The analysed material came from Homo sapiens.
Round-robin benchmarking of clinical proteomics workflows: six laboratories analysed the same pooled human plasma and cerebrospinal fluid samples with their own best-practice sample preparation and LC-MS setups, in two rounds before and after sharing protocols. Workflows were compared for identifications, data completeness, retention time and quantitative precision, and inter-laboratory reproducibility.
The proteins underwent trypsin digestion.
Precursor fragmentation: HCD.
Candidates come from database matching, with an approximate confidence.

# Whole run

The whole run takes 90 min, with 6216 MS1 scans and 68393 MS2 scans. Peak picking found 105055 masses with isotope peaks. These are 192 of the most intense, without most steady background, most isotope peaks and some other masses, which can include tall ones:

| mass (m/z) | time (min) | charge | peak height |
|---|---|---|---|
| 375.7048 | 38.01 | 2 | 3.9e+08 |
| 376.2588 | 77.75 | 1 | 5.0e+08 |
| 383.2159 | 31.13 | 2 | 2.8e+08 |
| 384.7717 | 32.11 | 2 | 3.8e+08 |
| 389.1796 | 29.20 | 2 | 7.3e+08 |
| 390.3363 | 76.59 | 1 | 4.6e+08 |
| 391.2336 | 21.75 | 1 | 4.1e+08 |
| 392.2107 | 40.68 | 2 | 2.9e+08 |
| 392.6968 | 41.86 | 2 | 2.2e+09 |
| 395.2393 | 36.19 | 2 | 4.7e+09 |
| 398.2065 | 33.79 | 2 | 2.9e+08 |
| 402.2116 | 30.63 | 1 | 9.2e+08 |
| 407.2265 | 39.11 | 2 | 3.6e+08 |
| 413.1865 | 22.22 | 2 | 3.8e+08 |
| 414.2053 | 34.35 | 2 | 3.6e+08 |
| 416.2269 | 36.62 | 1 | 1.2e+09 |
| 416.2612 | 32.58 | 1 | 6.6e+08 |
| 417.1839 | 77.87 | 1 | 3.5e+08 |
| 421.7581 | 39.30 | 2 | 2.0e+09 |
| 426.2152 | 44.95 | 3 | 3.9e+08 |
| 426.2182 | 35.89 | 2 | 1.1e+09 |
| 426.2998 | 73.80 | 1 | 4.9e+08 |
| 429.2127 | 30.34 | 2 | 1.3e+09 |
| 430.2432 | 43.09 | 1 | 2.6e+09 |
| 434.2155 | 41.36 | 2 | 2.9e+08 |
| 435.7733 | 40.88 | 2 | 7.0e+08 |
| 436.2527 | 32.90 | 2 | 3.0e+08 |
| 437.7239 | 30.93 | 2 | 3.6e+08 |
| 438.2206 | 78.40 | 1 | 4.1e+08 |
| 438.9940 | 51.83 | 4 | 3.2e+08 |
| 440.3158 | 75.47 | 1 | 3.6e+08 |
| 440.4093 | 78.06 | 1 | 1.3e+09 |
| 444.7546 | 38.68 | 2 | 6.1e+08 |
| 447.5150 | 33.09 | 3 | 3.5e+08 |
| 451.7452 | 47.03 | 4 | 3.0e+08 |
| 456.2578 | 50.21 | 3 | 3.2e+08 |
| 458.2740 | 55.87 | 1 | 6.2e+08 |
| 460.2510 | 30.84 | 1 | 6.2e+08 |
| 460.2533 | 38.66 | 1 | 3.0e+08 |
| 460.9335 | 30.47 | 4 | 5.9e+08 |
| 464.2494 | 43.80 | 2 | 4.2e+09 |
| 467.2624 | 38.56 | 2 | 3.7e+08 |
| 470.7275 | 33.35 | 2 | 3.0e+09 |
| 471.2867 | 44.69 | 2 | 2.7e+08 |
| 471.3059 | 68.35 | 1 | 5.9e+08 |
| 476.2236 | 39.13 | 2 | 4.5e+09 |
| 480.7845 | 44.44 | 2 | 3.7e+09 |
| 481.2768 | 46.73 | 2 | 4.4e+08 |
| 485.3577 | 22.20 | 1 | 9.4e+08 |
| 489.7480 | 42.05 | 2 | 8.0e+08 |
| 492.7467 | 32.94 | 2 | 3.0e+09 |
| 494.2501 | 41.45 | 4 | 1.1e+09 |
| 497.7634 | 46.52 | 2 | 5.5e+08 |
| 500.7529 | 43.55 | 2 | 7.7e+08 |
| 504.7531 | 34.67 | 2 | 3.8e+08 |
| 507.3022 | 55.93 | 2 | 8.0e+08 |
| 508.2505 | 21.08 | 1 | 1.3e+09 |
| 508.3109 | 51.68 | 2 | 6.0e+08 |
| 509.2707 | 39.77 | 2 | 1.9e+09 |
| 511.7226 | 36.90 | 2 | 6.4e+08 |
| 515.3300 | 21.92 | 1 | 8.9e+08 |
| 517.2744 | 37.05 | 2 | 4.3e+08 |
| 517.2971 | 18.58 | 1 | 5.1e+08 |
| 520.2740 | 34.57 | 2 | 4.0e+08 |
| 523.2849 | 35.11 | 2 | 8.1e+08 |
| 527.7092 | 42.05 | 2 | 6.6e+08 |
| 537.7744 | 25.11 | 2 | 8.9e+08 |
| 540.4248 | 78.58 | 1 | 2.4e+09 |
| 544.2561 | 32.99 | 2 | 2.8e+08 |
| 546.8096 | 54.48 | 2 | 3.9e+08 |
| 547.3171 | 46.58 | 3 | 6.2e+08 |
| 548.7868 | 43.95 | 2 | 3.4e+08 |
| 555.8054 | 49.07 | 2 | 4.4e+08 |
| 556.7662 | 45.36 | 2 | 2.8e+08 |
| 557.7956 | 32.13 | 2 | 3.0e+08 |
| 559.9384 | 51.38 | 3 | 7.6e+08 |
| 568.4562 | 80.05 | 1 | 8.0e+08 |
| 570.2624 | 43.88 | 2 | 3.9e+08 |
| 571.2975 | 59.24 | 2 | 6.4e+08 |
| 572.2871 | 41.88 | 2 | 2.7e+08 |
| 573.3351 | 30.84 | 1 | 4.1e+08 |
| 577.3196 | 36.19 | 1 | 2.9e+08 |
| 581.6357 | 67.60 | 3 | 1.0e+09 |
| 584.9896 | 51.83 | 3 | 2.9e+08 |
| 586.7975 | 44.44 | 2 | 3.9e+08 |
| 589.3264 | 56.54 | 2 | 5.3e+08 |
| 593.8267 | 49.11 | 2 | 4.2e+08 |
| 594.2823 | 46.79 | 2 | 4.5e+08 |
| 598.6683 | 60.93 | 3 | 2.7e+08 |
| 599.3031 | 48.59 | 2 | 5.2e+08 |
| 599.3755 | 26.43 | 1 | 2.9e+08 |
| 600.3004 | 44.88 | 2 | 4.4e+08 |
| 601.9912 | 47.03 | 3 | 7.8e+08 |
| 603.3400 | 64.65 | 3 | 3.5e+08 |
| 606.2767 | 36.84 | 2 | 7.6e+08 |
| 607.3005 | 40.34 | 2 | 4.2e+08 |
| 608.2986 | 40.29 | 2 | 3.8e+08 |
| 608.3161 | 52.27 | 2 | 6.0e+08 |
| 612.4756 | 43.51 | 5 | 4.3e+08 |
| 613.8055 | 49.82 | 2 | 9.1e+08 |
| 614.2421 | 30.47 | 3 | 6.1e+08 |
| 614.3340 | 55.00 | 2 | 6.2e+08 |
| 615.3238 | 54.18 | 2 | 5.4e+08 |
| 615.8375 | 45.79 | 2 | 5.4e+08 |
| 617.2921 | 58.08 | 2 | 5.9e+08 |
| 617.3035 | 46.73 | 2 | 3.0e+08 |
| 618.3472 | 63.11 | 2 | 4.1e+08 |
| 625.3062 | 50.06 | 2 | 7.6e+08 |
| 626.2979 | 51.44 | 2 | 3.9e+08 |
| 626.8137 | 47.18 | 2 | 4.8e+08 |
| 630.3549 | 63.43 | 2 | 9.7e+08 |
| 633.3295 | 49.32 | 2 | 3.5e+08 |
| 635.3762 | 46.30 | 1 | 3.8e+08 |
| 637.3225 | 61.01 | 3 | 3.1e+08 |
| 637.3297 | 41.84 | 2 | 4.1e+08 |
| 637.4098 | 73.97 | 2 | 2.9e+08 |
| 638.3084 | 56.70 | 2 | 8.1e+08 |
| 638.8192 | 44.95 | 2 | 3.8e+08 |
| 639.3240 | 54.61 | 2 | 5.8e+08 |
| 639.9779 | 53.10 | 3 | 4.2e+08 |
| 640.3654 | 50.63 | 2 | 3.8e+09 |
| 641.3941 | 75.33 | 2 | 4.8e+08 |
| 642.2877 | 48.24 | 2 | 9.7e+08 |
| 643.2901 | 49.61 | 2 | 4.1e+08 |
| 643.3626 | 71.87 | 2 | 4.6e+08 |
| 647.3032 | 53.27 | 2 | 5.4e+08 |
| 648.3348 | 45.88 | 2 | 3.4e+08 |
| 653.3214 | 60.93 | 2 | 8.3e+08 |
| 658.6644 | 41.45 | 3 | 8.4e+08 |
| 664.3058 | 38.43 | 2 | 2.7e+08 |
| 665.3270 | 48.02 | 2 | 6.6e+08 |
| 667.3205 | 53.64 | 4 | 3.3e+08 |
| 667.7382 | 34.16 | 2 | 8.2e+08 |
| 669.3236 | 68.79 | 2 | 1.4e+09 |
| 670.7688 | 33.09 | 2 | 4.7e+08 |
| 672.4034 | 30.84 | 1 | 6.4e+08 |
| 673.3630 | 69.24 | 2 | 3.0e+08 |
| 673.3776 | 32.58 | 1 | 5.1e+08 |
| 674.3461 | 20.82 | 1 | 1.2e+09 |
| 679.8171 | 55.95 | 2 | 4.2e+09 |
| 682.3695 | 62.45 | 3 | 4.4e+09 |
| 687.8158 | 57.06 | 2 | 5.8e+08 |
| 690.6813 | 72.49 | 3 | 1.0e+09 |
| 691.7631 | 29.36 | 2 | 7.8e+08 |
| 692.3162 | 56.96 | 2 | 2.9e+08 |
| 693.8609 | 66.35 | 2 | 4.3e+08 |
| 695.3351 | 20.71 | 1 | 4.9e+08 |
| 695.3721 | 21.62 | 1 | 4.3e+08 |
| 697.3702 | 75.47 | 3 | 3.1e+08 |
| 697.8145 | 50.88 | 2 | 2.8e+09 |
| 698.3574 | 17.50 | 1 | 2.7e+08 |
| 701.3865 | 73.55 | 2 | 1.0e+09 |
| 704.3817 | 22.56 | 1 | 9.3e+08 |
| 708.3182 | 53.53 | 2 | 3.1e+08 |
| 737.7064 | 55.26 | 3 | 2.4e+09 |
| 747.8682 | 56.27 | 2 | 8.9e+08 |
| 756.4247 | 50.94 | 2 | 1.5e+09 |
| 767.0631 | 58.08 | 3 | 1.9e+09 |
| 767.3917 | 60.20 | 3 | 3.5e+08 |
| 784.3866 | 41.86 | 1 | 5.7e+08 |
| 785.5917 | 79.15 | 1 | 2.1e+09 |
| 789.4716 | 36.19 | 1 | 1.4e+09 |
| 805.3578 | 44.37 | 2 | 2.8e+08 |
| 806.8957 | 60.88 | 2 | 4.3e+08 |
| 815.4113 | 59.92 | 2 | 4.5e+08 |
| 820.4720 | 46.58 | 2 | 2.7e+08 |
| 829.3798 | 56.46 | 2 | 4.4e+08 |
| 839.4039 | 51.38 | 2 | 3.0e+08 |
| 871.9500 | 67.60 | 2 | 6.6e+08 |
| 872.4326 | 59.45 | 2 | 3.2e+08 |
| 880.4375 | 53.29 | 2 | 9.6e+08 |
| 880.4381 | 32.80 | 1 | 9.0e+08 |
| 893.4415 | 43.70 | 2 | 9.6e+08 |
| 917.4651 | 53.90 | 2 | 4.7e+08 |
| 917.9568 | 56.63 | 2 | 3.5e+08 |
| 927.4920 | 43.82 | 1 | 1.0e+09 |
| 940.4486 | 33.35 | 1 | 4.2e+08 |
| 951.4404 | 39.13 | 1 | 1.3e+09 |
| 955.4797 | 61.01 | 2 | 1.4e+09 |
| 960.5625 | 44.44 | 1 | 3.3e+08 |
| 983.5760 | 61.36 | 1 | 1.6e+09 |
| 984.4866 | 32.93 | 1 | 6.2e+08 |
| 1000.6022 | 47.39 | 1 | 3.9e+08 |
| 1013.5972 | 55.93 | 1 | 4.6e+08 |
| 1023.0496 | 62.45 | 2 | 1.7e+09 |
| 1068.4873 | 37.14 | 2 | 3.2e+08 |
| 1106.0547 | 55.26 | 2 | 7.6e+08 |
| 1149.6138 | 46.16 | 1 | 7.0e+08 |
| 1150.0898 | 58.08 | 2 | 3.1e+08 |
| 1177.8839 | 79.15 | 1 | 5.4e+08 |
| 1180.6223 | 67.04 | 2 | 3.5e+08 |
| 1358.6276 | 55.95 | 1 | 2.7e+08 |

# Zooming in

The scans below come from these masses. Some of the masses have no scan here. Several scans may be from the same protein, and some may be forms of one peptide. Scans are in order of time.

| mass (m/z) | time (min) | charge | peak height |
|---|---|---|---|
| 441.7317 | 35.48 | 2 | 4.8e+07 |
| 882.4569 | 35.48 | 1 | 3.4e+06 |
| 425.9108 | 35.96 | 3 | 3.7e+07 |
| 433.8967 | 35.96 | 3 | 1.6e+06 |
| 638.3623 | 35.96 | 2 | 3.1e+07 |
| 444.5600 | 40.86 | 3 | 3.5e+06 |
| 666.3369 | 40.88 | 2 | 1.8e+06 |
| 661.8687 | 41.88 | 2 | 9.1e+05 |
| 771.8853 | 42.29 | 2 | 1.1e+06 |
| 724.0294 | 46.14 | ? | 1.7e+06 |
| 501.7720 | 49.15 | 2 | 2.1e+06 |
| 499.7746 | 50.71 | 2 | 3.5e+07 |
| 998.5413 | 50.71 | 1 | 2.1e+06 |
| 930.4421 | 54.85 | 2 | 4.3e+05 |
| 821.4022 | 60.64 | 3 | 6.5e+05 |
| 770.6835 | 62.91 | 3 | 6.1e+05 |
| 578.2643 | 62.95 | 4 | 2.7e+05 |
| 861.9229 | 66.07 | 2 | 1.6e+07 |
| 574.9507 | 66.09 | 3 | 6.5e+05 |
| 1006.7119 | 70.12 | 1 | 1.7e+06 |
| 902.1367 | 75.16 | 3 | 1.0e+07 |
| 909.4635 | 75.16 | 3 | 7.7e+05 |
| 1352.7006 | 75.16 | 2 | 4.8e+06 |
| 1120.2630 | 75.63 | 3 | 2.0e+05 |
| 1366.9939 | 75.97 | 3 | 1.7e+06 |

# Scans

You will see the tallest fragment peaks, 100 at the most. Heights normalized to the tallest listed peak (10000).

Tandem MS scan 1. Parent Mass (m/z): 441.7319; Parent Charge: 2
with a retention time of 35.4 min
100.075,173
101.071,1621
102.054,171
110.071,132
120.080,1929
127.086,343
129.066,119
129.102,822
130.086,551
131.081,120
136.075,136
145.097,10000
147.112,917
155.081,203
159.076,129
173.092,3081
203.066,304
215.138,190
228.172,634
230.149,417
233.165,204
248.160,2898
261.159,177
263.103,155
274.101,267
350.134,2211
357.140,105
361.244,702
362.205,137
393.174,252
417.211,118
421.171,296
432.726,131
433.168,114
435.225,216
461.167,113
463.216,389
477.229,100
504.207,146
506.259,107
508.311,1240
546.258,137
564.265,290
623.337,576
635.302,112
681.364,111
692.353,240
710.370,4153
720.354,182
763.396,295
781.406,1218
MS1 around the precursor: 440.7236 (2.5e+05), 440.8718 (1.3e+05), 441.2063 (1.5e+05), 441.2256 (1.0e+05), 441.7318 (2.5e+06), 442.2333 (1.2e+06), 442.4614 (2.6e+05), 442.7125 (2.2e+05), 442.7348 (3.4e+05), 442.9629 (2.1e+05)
Ranking: {"TASDFITK": 0.99}
Protein: Gelsolin (GSN, P06396)
Fragment ions: 147.112 = y1+ | 248.160 = y2+ | 361.244 = y3+ | 508.311 = y4+ | 623.337 = y5+ | 710.370 = y6+ | 781.406 = y7+ | 173.092 = b2+ | 635.302 = b6+ | 129.102 = y1-H2O+ | 130.086 = y1-NH3+ | 230.149 = y2-H2O+ | 692.353 = y6-H2O+ | 763.396 = y7-H2O+ | 155.081 = b2-H2O+ | 357.140 = b4-H2O+ | 504.207 = b5-H2O+ | 145.097 = a2+ | 432.726 = p-H2O++ | 131.081 = internal AS-CO | 159.076 = internal AS | 203.066 = internal SD | 215.138 = internal IT | 233.165 = internal FI-CO | 261.159 = internal FI | 263.103 = internal DF | 274.101 = internal ASD | 350.134 = internal SDF | 362.205 = internal FIT | 421.171 = internal ASDF | 463.216 = internal SDFI | 120.080 = F immonium

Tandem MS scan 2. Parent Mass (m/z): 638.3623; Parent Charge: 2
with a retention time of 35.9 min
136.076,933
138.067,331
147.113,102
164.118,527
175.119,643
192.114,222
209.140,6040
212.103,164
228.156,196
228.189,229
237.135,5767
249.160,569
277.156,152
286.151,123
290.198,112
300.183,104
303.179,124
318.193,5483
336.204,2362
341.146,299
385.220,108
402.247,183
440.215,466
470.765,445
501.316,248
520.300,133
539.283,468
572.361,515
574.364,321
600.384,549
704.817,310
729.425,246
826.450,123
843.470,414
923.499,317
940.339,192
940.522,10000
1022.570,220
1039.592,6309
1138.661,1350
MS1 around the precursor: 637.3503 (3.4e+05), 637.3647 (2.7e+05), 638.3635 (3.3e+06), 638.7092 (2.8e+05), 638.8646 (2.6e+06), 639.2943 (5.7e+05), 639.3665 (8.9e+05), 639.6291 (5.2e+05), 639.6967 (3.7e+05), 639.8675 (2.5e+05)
Ranking: {"HVVPNEVVVQR": 0.99}
Protein: Gelsolin (GSN, P06396)
Fragment ions: 175.119 = y1+ | 303.179 = y2+ | 402.247 = y3+ | 501.316 = y4+ | 600.384 = y5+ | 729.425 = y6+ | 843.470 = y7+ | 940.522 = y8+ | 470.765 = y8++ | 1039.592 = y9+ | 520.300 = y9++ | 1138.661 = y10+ | 237.135 = b2+ | 336.204 = b3+ | 286.151 = y2-NH3+ | 385.220 = y3-NH3+ | 826.450 = y7-NH3+ | 923.499 = y8-NH3+ | 1022.570 = y9-NH3+ | 318.193 = b3-H2O+ | 209.140 = a2+ | 212.103 = internal PN | 341.146 = internal PNE | 440.215 = internal VPNE | 539.283 = internal PNEVV

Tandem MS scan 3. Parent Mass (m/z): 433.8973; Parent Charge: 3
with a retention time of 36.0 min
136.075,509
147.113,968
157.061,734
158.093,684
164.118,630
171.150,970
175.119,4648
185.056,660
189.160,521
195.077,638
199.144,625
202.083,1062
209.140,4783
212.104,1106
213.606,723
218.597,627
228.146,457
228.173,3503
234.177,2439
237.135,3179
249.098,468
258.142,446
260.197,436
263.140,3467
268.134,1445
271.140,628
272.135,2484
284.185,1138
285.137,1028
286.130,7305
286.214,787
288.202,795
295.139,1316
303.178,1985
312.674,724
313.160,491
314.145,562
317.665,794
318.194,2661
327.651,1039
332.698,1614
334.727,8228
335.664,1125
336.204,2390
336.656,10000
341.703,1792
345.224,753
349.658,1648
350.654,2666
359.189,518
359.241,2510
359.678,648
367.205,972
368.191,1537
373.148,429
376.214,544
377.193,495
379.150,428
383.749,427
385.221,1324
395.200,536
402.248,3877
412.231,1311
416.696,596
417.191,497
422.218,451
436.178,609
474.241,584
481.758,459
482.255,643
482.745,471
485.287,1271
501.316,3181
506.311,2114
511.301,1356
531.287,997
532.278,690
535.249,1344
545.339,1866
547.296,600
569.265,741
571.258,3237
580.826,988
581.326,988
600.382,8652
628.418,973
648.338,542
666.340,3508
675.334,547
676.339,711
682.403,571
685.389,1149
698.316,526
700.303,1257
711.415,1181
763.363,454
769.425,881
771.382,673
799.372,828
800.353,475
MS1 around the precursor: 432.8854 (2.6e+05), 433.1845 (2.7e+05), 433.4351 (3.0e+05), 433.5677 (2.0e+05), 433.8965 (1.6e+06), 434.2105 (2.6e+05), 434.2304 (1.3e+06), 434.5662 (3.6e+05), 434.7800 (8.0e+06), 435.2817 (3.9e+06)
Relative to scan 2, the neutral mass is about 23.96 Da heavier. Shared peaks include that scan's b2+, b3+, y1+, y2+, y3+, y4+ and y5+. Moved by the same mass, divided by the ion's charge: that scan's y8++ to 482.745, y9++ to 532.278.
Ranking: {"HVVPNEVVVQR + an aluminium ion in place of three protons (+23.958 Da) (site open)": 0.90}
Protein: Gelsolin (GSN, P06396)
Fragment ions: 175.119 = y1+ | 303.178 = y2+ | 402.248 = y3+ | 501.316 = y4+ | 600.382 = y5+ | 377.193 = y6++ | 482.745 = y8++ | 532.278 = y9++ | 237.135 = b2+ | 336.204 = b3+ | 547.296 = b5+ | 700.303 = b6+ | 350.654 = b6++ | 799.372 = b7+ | 158.093 = y1-NH3+ | 385.221 = y3-NH3+ | 368.191 = y6-H2O++ | 318.194 = b3-H2O+ | 209.140 = a2+

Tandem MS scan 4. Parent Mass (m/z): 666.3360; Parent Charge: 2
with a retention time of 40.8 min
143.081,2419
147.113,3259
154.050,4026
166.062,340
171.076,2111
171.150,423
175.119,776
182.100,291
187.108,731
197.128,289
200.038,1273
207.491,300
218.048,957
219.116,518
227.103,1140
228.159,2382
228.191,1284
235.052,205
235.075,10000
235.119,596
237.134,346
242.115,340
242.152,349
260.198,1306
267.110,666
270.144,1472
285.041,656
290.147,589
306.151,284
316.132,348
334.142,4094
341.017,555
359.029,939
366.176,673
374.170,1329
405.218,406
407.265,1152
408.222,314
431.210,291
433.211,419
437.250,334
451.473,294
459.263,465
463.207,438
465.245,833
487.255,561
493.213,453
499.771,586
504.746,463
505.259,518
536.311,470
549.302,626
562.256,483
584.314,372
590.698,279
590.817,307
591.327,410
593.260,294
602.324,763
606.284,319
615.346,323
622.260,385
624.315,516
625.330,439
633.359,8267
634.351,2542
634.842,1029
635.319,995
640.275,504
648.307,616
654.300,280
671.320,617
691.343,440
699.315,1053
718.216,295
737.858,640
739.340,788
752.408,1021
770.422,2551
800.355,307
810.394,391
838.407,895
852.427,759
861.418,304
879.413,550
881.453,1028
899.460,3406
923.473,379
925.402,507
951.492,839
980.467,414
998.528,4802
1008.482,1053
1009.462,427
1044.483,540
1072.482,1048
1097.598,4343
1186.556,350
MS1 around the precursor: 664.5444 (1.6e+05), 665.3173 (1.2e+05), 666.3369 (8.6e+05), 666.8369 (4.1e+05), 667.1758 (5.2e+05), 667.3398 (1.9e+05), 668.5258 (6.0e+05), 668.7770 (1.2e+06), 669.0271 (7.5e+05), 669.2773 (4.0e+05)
Ranking: {"SM[+15.9949]VVEHPEFLK": 0.99}
Protein: Gelsolin (GSN, P06396)
Fragment ions: 147.113 = y1+ | 260.198 = y2+ | 407.265 = y3+ | 536.311 = y4+ | 633.359 = y5+ | 770.422 = y6+ | 899.460 = y7+ | 998.528 = y8+ | 499.771 = y8++ | 1097.598 = y9+ | 549.302 = y9++ | 235.075 = b2+ | 334.142 = b3+ | 433.211 = b4+ | 562.256 = b5+ | 699.315 = b6+ | 925.402 = b8+ | 463.207 = b8++ | 1072.482 = b9+ | 615.346 = y5-H2O+ | 752.408 = y6-H2O+ | 881.453 = y7-H2O+ | 171.076 = b2-CH4SO+ | 270.144 = b3-CH4SO+ | 316.132 = b3-H2O+ | 635.319 = b6-CH4SO+ | 1008.482 = b9-CH4SO+ | 306.151 = a3+ | 405.218 = a4+ | 671.320 = a6+ | 1044.483 = a9+ | 227.103 = internal PE | 235.119 = internal HP | 267.110 = internal EH | 366.176 = internal VEH | 374.170 = internal PEF | 465.245 = internal VVEH | 487.255 = internal PEFL

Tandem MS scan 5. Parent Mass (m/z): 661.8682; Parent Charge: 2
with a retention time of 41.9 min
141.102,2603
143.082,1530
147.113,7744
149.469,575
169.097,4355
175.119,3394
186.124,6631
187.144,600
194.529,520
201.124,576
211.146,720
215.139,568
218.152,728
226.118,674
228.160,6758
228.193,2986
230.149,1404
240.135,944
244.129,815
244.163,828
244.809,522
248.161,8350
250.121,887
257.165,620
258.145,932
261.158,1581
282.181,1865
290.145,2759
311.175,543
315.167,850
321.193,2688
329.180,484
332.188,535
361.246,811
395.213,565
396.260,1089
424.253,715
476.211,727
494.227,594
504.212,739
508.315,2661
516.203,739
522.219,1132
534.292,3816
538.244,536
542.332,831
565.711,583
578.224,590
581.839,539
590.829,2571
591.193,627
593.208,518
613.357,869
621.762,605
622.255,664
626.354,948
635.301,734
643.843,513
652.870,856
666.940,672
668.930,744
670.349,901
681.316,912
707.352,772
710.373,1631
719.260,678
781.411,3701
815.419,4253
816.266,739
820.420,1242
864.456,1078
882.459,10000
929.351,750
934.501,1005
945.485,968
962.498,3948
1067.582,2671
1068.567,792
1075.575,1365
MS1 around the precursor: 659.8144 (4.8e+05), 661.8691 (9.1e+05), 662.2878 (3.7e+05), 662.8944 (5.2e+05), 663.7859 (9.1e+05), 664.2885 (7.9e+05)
Relative to scan 1, the neutral mass is about 440.27 Da heavier. The peaks in common include that scan's y1+, y2+, y3+, y4+, y6+ and y7+. Moved by the same mass: scan 1's b6+ to 1075.575 (b10+ here).
Ranking: {"AALK[+57.0215]TASDFITK": 0.90}
Protein: Gelsolin (GSN, P06396)
Fragment ions: 147.113 = y1+ | 248.161 = y2+ | 361.246 = y3+ | 508.315 = y4+ | 710.373 = y6+ | 781.411 = y7+ | 882.459 = y8+ | 1067.582 = y9+ | 534.292 = y9++ | 590.829 = y10++ | 626.354 = y11++ | 143.082 = b2+ | 542.332 = b5+ | 815.419 = b8+ | 962.498 = b9+ | 1075.575 = b10+ | 230.149 = y2-H2O+ | 864.456 = y8-H2O+ | 424.253 = b4-NH3+ | 934.501 = a9+ | 652.870 = p-H2O++ | 187.144 = internal IT-CO | 215.139 = internal IT

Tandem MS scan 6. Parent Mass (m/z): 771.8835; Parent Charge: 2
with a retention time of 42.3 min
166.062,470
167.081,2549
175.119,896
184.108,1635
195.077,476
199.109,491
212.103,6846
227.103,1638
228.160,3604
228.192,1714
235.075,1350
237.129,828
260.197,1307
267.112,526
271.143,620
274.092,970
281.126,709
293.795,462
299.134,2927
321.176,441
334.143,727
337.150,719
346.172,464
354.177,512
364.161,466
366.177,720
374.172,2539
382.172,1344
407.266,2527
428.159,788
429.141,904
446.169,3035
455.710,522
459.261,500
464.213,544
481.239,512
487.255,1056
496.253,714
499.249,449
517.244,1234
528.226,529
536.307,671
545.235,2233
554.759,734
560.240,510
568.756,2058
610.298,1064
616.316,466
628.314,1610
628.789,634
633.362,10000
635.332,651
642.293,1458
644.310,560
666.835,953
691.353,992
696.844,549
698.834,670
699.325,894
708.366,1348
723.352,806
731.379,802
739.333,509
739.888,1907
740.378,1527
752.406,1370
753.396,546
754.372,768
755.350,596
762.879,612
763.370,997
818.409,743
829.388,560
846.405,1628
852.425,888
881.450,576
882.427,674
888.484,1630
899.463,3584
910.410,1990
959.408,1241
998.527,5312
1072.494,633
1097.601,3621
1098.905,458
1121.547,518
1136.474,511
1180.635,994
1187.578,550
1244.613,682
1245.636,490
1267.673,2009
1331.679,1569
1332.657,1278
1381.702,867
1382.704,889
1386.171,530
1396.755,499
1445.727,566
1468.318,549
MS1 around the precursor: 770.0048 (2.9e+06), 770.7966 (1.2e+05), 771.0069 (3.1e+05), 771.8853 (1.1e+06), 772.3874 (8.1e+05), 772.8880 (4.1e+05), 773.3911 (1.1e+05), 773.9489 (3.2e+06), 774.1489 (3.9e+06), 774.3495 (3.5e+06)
Compared with scan 4, the neutral mass is about 211.10 Da heavier. Recurring here: scan 4's y2+, y3+, y4+, y5+, y7+, y8+ and y9+. Moved by the same mass, divided by the ion's charge: that scan's b2+ to 446.169 (b4+ here), b3+ to 545.235 (b5+ here), b4+ to 644.310 (b6+ here), b6+ to 910.410 (b8+ here), b8++ to 568.756 (b10++ here).
Ranking: {"PNSM[+15.9949]VVEHPEFLK": 0.99}
Protein: Gelsolin (GSN, P06396)
Fragment ions: 260.197 = y2+ | 407.266 = y3+ | 536.307 = y4+ | 633.362 = y5+ | 899.463 = y7+ | 998.527 = y8+ | 1097.601 = y9+ | 1244.613 = y10+ | 1331.679 = y11+ | 1445.727 = y12+ | 723.352 = y12++ | 212.103 = b2+ | 299.134 = b3+ | 446.169 = b4+ | 545.235 = b5+ | 644.310 = b6+ | 910.410 = b8+ | 455.710 = b8++ | 568.756 = b10++ | 642.293 = b11++ | 698.834 = b12++ | 752.406 = y6-H2O+ | 753.396 = y6-NH3+ | 881.450 = y7-H2O+ | 882.427 = y7-NH3+ | 1180.635 = y10-CH4SO+ | 1267.673 = y11-CH4SO+ | 195.077 = b2-NH3+ | 281.126 = b3-H2O+ | 382.172 = b4-CH4SO+ | 428.159 = b4-H2O+ | 429.141 = b4-NH3+ | 481.239 = b5-CH4SO+ | 755.350 = b7-H2O+ | 560.240 = b10-NH3++ | 1332.657 = b12-CH4SO+ | 184.108 = a2+ | 271.143 = a3+ | 517.244 = a5+ | 616.316 = a6+ | 739.888 = p-CH4SO++ | 762.879 = p-H2O++ | 763.370 = p-NH3++ | 199.109 = internal PE-CO | 227.103 = internal PE | 235.075 = internal SM[+15.9949] | 267.112 = internal EH | 334.143 = internal SM[+15.9949]V | 364.161 = internal EHP | 366.177 = internal VEH | 374.172 = internal PEF | 487.255 = internal PEFL

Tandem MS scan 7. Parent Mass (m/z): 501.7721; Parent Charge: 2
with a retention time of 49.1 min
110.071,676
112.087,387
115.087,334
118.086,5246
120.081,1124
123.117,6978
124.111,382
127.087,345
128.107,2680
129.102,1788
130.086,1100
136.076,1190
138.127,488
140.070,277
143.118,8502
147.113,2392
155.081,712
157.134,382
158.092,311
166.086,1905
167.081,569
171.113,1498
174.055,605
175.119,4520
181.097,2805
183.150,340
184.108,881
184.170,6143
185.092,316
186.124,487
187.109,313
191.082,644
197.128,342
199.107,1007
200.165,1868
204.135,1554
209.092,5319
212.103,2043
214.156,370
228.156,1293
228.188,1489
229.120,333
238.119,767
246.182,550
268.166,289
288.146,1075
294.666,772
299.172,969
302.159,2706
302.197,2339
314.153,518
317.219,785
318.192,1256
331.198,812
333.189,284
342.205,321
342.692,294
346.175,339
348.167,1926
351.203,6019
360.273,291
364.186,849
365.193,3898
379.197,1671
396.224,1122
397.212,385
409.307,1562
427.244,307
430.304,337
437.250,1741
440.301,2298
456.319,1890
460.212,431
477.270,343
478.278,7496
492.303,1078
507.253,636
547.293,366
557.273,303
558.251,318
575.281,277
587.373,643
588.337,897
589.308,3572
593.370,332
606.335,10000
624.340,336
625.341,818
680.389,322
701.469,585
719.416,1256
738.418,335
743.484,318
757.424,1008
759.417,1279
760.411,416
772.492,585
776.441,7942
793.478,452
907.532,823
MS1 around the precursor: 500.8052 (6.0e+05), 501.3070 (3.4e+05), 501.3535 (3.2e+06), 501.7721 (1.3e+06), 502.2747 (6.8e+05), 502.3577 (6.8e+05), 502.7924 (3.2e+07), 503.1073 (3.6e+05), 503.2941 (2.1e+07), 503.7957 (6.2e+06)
Ranking: {"EPGLQIW[+3.9949]R": 0.90}
Protein: Gelsolin (GSN, P06396)
Fragment ions: 175.119 = y1+ | 365.193 = y2+ | 478.278 = y3+ | 606.335 = y4+ | 719.416 = y5+ | 776.441 = y6+ | 437.250 = y7++ | 397.212 = b4+ | 158.092 = y1-NH3+ | 348.167 = y2-NH3+ | 589.308 = y4-NH3+ | 759.417 = y6-NH3+ | 209.092 = b2-H2O+ | 379.197 = b4-H2O+ | 507.253 = b5-H2O+ | 199.107 = a2+ | 268.166 = internal PGL | 299.172 = internal GLQ | 396.224 = internal PGLQ | 112.087 = R-NH3 immonium

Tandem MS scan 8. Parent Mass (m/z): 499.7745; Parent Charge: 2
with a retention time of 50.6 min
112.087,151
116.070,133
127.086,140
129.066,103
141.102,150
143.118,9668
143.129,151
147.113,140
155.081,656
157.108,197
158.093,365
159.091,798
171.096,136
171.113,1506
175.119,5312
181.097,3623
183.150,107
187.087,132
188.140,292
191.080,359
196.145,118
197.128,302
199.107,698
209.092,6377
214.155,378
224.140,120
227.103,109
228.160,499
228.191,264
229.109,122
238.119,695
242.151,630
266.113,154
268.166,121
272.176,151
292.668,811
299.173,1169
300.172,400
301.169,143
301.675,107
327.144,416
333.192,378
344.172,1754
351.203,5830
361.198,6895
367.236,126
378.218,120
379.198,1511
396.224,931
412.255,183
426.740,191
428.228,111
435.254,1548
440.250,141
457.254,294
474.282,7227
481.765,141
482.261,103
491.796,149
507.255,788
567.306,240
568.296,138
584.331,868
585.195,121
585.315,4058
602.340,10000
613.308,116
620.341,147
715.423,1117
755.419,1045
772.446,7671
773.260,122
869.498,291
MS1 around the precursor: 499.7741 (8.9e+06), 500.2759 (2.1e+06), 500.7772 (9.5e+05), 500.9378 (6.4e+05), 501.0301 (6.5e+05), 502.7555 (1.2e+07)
Compared with scan 7, the neutral mass is about 4.00 Da lighter. Shared peaks include scan 7's y1+. Shifted by that mass: that scan's y2+ to 361.198, y3+ to 474.282, y4+ to 602.340, y5+ to 715.423, y6+ to 772.446.
Ranking: {"EPGLQIWR": 0.99}
Protein: Gelsolin (GSN, P06396)
Fragment ions: 175.119 = y1+ | 361.198 = y2+ | 474.282 = y3+ | 602.340 = y4+ | 301.675 = y4++ | 715.423 = y5+ | 772.446 = y6+ | 869.498 = y7+ | 435.254 = y7++ | 227.103 = b2+ | 157.108 = y1-H2O+ | 158.093 = y1-NH3+ | 344.172 = y2-NH3+ | 457.254 = y3-NH3+ | 584.331 = y4-H2O+ | 585.315 = y4-NH3+ | 755.419 = y6-NH3+ | 378.218 = y6-NH3++ | 426.740 = y7-NH3++ | 209.092 = b2-H2O+ | 266.113 = b3-H2O+ | 379.198 = b4-H2O+ | 507.255 = b5-H2O+ | 620.341 = b6-H2O+ | 199.107 = a2+ | 127.086 = internal PG-CO | 143.118 = internal GL-CO | 155.081 = internal PG | 171.113 = internal GL | 214.155 = internal LQ-CO | 242.151 = internal LQ | 268.166 = internal PGL | 272.176 = internal IW-CO | 299.173 = internal GLQ | 300.172 = internal IW | 396.224 = internal PGLQ | 412.255 = internal GLQI | 428.228 = internal QIW | 112.087 = R-NH3 immonium | 159.091 = W immonium

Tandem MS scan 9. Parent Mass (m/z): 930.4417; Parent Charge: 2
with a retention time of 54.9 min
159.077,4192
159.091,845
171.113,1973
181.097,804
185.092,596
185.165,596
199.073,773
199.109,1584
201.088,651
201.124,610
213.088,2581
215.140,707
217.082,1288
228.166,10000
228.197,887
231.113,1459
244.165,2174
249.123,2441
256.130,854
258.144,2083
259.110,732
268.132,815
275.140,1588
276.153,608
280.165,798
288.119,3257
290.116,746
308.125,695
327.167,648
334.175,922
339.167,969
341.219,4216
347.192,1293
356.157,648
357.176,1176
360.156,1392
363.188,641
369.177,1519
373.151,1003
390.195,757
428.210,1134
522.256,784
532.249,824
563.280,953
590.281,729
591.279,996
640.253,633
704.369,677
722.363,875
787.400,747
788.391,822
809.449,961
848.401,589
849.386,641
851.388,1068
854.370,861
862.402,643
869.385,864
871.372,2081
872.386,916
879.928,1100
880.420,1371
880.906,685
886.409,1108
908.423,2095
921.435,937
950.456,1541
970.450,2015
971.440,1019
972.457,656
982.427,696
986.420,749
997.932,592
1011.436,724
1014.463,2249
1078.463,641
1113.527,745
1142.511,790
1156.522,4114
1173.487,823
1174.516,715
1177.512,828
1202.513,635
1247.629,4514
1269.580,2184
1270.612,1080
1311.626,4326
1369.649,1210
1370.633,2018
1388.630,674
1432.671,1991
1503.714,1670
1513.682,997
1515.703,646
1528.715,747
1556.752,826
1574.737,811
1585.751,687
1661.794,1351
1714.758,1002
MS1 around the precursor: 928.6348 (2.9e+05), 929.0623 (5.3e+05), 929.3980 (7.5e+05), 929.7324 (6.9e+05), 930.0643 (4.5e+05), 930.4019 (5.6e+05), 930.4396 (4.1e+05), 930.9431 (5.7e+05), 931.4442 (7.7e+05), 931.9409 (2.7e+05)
Ranking: {"TPSAAYLWVGTGASEAEK with a sodium ion in place of a proton (+21.982 Da); the site is not settled": 0.90}
Protein: Gelsolin (GSN, P06396)
Fragment ions: 276.153 = y2+ | 347.192 = y3+ | 871.372 = y9+ | 970.450 = y10+ | 1156.522 = y11+ | 1432.671 = y13+ | 1503.714 = y14+ | 1574.737 = y15+ | 1661.794 = y16+ | 879.928 = y17++ | 199.109 = b2+ | 357.176 = b4+ | 428.210 = b5+ | 591.279 = b6+ | 704.369 = b7+ | 1513.682 = b15+ | 1556.752 = y15-H2O+ | 181.097 = b2-H2O+ | 268.132 = b3-H2O+ | 339.167 = b4-H2O+ | 171.113 = a2+ | 258.144 = a3+ | 563.280 = a6+ | 921.435 = p-H2O++ | 256.130 = internal PSA | 327.167 = internal PSAA | 159.091 = W immonium

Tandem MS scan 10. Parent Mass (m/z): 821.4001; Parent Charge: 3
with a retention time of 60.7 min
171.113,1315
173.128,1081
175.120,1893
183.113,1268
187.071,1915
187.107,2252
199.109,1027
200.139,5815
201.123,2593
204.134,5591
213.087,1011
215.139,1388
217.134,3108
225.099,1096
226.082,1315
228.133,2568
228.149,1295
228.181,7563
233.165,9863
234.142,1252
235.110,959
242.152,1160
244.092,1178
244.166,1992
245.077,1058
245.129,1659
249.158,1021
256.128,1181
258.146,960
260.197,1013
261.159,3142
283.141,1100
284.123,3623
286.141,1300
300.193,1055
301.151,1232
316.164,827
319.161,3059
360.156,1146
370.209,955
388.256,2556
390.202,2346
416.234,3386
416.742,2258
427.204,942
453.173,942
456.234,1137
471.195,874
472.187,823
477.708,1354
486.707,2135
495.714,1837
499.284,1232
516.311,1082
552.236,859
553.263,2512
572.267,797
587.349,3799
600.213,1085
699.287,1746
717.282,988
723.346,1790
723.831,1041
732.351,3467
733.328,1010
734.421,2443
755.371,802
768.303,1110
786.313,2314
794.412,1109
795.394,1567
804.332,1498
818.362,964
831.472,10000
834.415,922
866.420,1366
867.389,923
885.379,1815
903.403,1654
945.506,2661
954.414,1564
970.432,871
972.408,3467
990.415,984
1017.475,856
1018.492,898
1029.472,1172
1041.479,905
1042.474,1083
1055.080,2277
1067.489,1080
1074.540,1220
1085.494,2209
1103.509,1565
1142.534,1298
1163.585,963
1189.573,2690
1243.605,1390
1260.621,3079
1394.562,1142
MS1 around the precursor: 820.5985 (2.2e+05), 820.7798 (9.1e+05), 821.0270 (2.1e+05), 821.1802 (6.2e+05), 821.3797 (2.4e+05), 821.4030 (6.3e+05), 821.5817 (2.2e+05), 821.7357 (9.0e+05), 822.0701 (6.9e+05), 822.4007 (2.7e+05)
Ranking: {"VSN[-17.0265]GAGTM[+15.9949]SVSLVADENPFAQGALK": 0.45}
Protein: Gelsolin (GSN, P06396), if the peptide is right
Fragment ions: 260.197 = y2+ | 388.256 = y4+ | 516.311 = y5+ | 587.349 = y6+ | 734.421 = y7+ | 831.472 = y8+ | 416.234 = y8++ | 945.506 = y9+ | 1074.540 = y10+ | 1189.573 = y11+ | 1260.621 = y12+ | 187.107 = b2+ | 284.123 = b3+ | 717.282 = b8+ | 804.332 = b9+ | 903.403 = b10+ | 990.415 = b11+ | 1103.509 = b12+ | 499.284 = y5-NH3+ | 1243.605 = y12-NH3+ | 552.236 = b7-H2O+ | 699.287 = b8-H2O+ | 786.313 = b9-H2O+ | 885.379 = b10-H2O+ | 972.408 = b11-H2O+ | 1085.494 = b12-H2O+ | 256.128 = a3+ | 226.082 = internal N[-17.0265]GA | 242.152 = internal GAL | 286.141 = internal VAD | 300.193 = internal VSL | 316.164 = internal PFA | 370.209 = internal QGAL

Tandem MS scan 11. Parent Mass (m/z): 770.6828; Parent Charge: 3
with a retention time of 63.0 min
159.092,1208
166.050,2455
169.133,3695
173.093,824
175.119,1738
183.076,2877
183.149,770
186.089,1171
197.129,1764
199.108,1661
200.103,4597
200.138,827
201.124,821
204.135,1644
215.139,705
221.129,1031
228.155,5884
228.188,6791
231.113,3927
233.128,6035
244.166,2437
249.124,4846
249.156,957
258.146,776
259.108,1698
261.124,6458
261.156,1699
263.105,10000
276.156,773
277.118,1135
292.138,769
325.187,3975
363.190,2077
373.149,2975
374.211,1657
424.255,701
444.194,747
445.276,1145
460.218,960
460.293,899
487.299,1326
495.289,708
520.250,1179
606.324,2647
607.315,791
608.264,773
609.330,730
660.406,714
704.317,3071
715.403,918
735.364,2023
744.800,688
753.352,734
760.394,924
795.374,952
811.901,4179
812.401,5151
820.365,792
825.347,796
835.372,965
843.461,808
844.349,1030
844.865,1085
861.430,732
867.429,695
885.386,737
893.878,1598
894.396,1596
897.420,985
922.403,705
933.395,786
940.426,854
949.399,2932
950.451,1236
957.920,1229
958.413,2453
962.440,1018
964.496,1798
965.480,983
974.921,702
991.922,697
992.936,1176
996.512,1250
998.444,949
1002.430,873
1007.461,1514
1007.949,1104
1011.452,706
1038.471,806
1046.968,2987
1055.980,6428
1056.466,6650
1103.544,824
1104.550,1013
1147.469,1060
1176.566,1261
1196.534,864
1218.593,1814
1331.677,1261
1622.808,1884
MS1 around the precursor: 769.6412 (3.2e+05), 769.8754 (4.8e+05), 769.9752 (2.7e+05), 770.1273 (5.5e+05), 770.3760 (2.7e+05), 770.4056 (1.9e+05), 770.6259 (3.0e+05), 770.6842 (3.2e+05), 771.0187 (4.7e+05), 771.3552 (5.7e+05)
Ranking: {"AQPVQVAEGSEPDGFWEALGGK and a calcium ion in place of two protons (+37.947 Da), position not fixed by the fragments": 0.90}
Protein: Gelsolin (GSN, P06396)
Fragment ions: 204.135 = y2+ | 261.156 = y3+ | 445.276 = y5+ | 760.394 = y7+ | 964.496 = y9+ | 1176.566 = y11+ | 844.349 = y16++ | 893.878 = y17++ | 957.920 = y18++ | 1007.461 = y19++ | 1055.980 = y20++ | 704.317 = y20+++ | 200.103 = b2+ | 885.386 = y17-NH3++ | 949.399 = y18-NH3++ | 998.444 = y19-H2O++ | 1046.968 = y20-H2O++ | 183.076 = b2-NH3+ | 606.324 = b6-NH3+ | 325.187 = internal QPV | 424.255 = internal PVQV | 159.092 = W immonium

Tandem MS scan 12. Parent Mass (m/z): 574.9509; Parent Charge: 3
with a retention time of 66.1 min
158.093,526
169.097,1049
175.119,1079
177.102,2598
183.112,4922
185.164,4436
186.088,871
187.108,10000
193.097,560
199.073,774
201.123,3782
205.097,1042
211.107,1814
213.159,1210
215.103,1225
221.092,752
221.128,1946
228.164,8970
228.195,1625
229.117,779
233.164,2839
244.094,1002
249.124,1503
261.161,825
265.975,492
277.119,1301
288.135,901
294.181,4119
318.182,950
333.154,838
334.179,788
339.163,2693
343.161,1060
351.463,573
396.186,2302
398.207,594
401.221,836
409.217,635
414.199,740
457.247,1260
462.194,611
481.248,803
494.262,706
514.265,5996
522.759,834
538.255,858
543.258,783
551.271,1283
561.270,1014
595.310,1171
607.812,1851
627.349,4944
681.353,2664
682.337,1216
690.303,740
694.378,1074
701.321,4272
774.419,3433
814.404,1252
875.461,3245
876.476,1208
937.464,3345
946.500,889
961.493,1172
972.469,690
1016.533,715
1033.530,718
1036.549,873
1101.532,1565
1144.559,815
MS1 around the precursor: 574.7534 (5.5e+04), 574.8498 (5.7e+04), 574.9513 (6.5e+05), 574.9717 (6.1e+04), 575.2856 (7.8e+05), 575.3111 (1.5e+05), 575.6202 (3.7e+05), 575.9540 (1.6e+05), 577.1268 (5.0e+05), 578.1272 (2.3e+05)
Ranking: {"EVQGFESATFLGYFK": 0.99}
Protein: Gelsolin (GSN, P06396)
Fragment ions: 294.181 = y2+ | 457.247 = y3+ | 514.265 = y4+ | 627.349 = y5+ | 774.419 = y6+ | 875.461 = y7+ | 946.500 = y8+ | 1033.530 = y9+ | 229.117 = b2+ | 414.199 = b4+ | 561.270 = b5+ | 690.303 = b6+ | 249.124 = y4-NH3++ | 1144.559 = y10-H2O+ | 211.107 = b2-H2O+ | 339.163 = b3-H2O+ | 396.186 = b4-H2O+ | 543.258 = b5-H2O+ | 201.123 = a2+ | 318.182 = internal FLG | 333.154 = internal QGF | 462.194 = internal QGFE

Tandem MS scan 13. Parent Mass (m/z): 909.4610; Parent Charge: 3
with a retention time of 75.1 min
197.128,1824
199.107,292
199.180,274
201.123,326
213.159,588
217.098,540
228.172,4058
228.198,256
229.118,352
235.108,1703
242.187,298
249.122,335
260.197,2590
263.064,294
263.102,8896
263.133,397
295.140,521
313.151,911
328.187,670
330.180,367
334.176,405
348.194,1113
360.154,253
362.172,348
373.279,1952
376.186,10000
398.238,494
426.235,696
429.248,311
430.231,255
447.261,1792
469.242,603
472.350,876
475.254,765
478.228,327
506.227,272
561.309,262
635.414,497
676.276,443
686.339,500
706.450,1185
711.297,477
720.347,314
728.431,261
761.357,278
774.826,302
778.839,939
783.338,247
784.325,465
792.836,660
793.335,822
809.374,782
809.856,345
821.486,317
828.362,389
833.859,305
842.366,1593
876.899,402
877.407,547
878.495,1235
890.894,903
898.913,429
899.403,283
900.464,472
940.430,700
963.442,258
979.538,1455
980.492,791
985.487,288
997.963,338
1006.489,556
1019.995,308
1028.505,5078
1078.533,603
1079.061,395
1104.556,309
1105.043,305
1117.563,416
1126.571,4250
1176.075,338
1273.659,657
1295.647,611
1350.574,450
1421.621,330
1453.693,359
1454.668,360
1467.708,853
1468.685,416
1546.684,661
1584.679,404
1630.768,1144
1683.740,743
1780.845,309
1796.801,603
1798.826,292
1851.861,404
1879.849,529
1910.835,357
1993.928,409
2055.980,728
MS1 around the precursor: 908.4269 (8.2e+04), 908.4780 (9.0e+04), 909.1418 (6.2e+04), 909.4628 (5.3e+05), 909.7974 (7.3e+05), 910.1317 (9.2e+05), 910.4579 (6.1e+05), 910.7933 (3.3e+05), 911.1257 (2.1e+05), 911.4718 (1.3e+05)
Ranking: {"FDLVPVPTNLYGDFFTGDAYVILK, carrying a sodium ion in place of a proton (+21.982 Da) at an undetermined site": 0.90}
Protein: Gelsolin (GSN, P06396)
Fragment ions: 260.197 = y2+ | 373.279 = y3+ | 472.350 = y4+ | 635.414 = y5+ | 706.450 = y6+ | 821.486 = y7+ | 878.495 = y8+ | 979.538 = y9+ | 1467.708 = y13+ | 1630.768 = y14+ | 2055.980 = y18+ | 1028.505 = y18++ | 1126.571 = y20++ | 263.102 = b2+ | 376.186 = b3+ | 475.254 = b4+ | 1453.693 = b13+ | 242.187 = y2-H2O+ | 1019.995 = y18-NH3++ | 1117.563 = y20-H2O++ | 235.108 = a2+ | 348.194 = a3+ | 447.261 = a4+ | 197.128 = internal VP | 199.107 = internal PT | 201.123 = internal DL-CO | 213.159 = internal LV | 229.118 = internal DL | 249.122 = internal FT | 295.140 = internal PTN-H2O | 313.151 = internal PTN | 328.187 = internal DLV | 334.176 = internal LYG | 426.235 = internal PTNL

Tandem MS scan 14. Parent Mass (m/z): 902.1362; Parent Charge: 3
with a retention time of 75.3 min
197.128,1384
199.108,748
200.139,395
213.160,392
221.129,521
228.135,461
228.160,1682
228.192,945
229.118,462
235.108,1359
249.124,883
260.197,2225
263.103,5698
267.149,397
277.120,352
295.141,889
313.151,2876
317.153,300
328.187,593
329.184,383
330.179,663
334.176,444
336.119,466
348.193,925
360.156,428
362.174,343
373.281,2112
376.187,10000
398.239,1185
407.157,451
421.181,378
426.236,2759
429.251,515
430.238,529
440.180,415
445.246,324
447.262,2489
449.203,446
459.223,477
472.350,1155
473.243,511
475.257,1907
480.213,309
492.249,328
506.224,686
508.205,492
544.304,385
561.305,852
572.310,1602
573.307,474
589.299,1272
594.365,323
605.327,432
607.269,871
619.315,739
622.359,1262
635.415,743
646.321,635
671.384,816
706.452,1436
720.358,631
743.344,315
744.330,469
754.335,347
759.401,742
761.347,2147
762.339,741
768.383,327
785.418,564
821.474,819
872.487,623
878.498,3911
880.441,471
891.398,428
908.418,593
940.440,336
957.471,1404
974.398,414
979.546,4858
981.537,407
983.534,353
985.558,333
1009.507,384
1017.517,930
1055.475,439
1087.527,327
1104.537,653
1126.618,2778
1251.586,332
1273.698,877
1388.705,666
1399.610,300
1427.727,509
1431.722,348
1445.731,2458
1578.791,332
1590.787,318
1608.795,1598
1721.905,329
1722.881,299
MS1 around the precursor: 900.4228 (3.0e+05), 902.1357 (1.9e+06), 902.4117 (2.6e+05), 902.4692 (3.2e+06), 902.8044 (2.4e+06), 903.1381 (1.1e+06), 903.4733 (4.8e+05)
Relative to scan 13, this peptide measures about 21.97 Da lighter. Recurring here: that scan's y2+, y3+, y4+, y5+, y6+, y7+, y8+ and y9+. Shifted by that mass, divided by the ion's charge: that scan's b13+ to 1431.722, y13+ to 1445.731, y14+ to 1608.795, y18++ to 1017.517.
Ranking: {"FDLVPVPTNLYGDFFTGDAYVILK": 0.99}
Protein: Gelsolin (GSN, P06396)
Fragment ions: 260.197 = y2+ | 373.281 = y3+ | 472.350 = y4+ | 635.415 = y5+ | 706.452 = y6+ | 821.474 = y7+ | 878.498 = y8+ | 979.546 = y9+ | 1126.618 = y10+ | 1273.698 = y11+ | 1388.705 = y12+ | 1445.731 = y13+ | 1608.795 = y14+ | 1721.905 = y15+ | 1017.517 = y18++ | 263.103 = b2+ | 376.187 = b3+ | 475.257 = b4+ | 572.310 = b5+ | 671.384 = b6+ | 983.534 = b9+ | 1431.722 = b13+ | 1578.791 = b14+ | 1427.727 = y13-H2O+ | 1590.787 = y14-H2O+ | 235.108 = a2+ | 348.193 = a3+ | 447.262 = a4+ | 197.128 = internal VP | 199.108 = internal PT | 200.139 = internal NL-CO | 213.160 = internal LV | 221.129 = internal FT-CO | 228.135 = internal NL | 229.118 = internal DL | 249.124 = internal FT | 295.141 = internal PTN-H2O | 313.151 = internal PTN | 328.187 = internal DLV | 329.184 = internal TNL | 334.176 = internal LYG | 336.119 = internal YGD | 407.157 = internal GDAY | 426.236 = internal PTNL | 449.203 = internal LYGD | 492.249 = internal TNLY | 589.299 = internal PTNLY | 622.359 = internal PVPTNL | 646.321 = internal PTNLYG

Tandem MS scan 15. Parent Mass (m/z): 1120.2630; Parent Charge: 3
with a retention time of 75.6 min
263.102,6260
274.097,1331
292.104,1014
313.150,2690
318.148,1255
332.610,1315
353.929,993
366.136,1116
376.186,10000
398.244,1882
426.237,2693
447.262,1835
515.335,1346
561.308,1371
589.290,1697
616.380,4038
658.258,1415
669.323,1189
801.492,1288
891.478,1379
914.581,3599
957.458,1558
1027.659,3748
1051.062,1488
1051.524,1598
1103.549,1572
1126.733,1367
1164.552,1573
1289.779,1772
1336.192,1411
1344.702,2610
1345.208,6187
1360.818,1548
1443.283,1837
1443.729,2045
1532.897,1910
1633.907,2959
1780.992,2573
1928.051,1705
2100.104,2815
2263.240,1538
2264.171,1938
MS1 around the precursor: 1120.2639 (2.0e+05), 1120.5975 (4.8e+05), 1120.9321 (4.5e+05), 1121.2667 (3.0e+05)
Relative to scan 14, the neutral mass is about 654.38 Da heavier. Shared peaks include that scan's b2+ and b3+. Shifted by that mass: scan 14's y2+ to 914.581 (y7+ here), y3+ to 1027.659 (y8+ here), y4+ to 1126.733 (y9+ here), y5+ to 1289.779 (y10+ here), y6+ to 1360.818 (y11+ here).
Ranking: {"FDLVPVPTNLYGDFFTGDAYVILK[+57.0215]TVQLR": 0.90}
Protein: Gelsolin (GSN, P06396)
Fragment ions: 515.335 = y4+ | 616.380 = y5+ | 801.492 = y6+ | 914.581 = y7+ | 1027.659 = y8+ | 1126.733 = y9+ | 1289.779 = y10+ | 1360.818 = y11+ | 1532.897 = y13+ | 1633.907 = y14+ | 1780.992 = y15+ | 1928.051 = y16+ | 2100.104 = y18+ | 1344.702 = y23++ | 263.102 = b2+ | 376.186 = b3+ | 1336.192 = y23-NH3++ | 313.150 = internal PTN | 426.237 = internal PTNL | 447.262 = internal AYVI | 1345.208 = y23++ isotope

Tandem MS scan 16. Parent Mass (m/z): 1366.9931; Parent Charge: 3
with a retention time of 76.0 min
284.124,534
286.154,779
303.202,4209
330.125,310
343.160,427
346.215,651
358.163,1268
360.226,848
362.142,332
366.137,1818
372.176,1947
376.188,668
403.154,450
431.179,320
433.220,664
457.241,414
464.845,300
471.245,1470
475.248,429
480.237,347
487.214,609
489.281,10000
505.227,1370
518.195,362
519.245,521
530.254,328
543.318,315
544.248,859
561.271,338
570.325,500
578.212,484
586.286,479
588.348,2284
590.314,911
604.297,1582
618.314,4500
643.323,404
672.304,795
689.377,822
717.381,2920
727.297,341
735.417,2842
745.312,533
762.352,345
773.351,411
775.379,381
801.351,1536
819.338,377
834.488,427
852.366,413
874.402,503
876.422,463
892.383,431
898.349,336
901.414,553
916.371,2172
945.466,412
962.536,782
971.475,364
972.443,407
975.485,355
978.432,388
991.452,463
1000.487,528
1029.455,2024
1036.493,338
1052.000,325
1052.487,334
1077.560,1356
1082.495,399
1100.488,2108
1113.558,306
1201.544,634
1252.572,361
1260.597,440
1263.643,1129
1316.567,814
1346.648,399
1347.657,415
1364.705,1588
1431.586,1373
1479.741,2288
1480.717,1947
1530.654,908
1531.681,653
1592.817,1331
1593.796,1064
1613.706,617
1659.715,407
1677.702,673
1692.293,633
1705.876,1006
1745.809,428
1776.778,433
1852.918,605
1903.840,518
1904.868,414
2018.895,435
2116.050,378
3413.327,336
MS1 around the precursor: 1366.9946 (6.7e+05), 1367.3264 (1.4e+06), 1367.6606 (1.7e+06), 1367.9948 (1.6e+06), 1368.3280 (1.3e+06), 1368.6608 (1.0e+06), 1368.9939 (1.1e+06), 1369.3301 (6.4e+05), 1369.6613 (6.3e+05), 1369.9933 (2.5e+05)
Ranking: {"FVIEEVPGELM[+15.9949]QEDLATDDVM[+15.9949]LLDTWDQVFVWVGK": 0.99}
Protein: Gelsolin (GSN, P06396)
Fragment ions: 303.202 = y3+ | 489.281 = y4+ | 588.348 = y5+ | 735.417 = y6+ | 834.488 = y7+ | 962.536 = y8+ | 1077.560 = y9+ | 1263.643 = y10+ | 1364.705 = y11+ | 1479.741 = y12+ | 1592.817 = y13+ | 1705.876 = y14+ | 1852.918 = y15+ | 360.226 = b3+ | 618.314 = b5+ | 717.381 = b6+ | 1000.487 = b9+ | 1260.597 = b11+ | 1745.809 = b15+ | 1347.657 = y11-NH3+ | 590.314 = a5+ | 284.124 = internal PGE | 286.154 = internal VW | 343.160 = internal DQV | 372.176 = internal IEE | 433.220 = internal FVW | 471.245 = internal VIEE | 672.304 = internal PGELM[+15.9949]Q

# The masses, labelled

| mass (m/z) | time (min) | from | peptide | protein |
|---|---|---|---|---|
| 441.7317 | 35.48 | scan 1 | TASDFITK | GSN |
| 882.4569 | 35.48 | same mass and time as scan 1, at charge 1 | TASDFITK | GSN |
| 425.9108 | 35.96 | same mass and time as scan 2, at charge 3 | HVVPNEVVVQR | GSN |
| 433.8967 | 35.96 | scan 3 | HVVPNEVVVQR with an aluminium ion in place of three protons (+23.958 Da) (unlocalised) | GSN |
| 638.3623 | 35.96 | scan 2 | HVVPNEVVVQR | GSN |
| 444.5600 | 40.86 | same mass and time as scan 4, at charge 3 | SM[+15.9949]VVEHPEFLK | GSN |
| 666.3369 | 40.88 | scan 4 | SM[+15.9949]VVEHPEFLK | GSN |
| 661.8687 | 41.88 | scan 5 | AALK[+57.0215]TASDFITK | GSN |
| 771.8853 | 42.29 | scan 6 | PNSM[+15.9949]VVEHPEFLK | GSN |
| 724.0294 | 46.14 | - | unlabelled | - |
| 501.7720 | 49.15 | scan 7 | EPGLQIW[+3.9949]R | GSN |
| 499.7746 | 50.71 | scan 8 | EPGLQIWR | GSN |
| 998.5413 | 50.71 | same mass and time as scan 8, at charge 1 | EPGLQIWR | GSN |
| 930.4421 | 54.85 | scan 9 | TPSAAYLWVGTGASEAEK with a sodium ion in place of a proton (+21.982 Da) (unlocalised) | GSN |
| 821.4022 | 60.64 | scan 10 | VSN[-17.0265]GAGTM[+15.9949]SVSLVADENPFAQGALK (only a guess) | GSN, if the peptide is right |
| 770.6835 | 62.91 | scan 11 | AQPVQVAEGSEPDGFWEALGGK with a calcium ion in place of two protons (+37.947 Da) (unlocalised) | GSN |
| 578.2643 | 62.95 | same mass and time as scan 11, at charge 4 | AQPVQVAEGSEPDGFWEALGGK + a calcium ion in place of two protons (+37.947 Da) (site open) | GSN |
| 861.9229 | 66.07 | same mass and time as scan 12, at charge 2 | EVQGFESATFLGYFK | GSN |
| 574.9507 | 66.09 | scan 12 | EVQGFESATFLGYFK | GSN |
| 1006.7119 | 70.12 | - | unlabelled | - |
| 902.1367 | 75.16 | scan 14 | FDLVPVPTNLYGDFFTGDAYVILK | GSN |
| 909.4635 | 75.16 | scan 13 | FDLVPVPTNLYGDFFTGDAYVILK and a sodium ion in place of a proton (+21.982 Da), position not fixed by the fragments | GSN |
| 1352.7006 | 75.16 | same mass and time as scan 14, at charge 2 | FDLVPVPTNLYGDFFTGDAYVILK | GSN |
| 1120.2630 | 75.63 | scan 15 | FDLVPVPTNLYGDFFTGDAYVILK[+57.0215]TVQLR | GSN |
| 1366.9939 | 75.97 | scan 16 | FVIEEVPGELM[+15.9949]QEDLATDDVM[+15.9949]LLDTWDQVFVWVGK | GSN |

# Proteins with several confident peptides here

- Scans 1, 2, 3, 4, 5, 6, 7, 8, 9, 11, 12, 13, 14, 15 and 16: 12 peptides of Gelsolin (GSN, P06396). These scans cover residues 49-61, 65-72, 76-104, 148-162, 178-188, 357-368, 598-615, 627-648 and 679-713 of its 782 residues. Scan 10 may belong here too.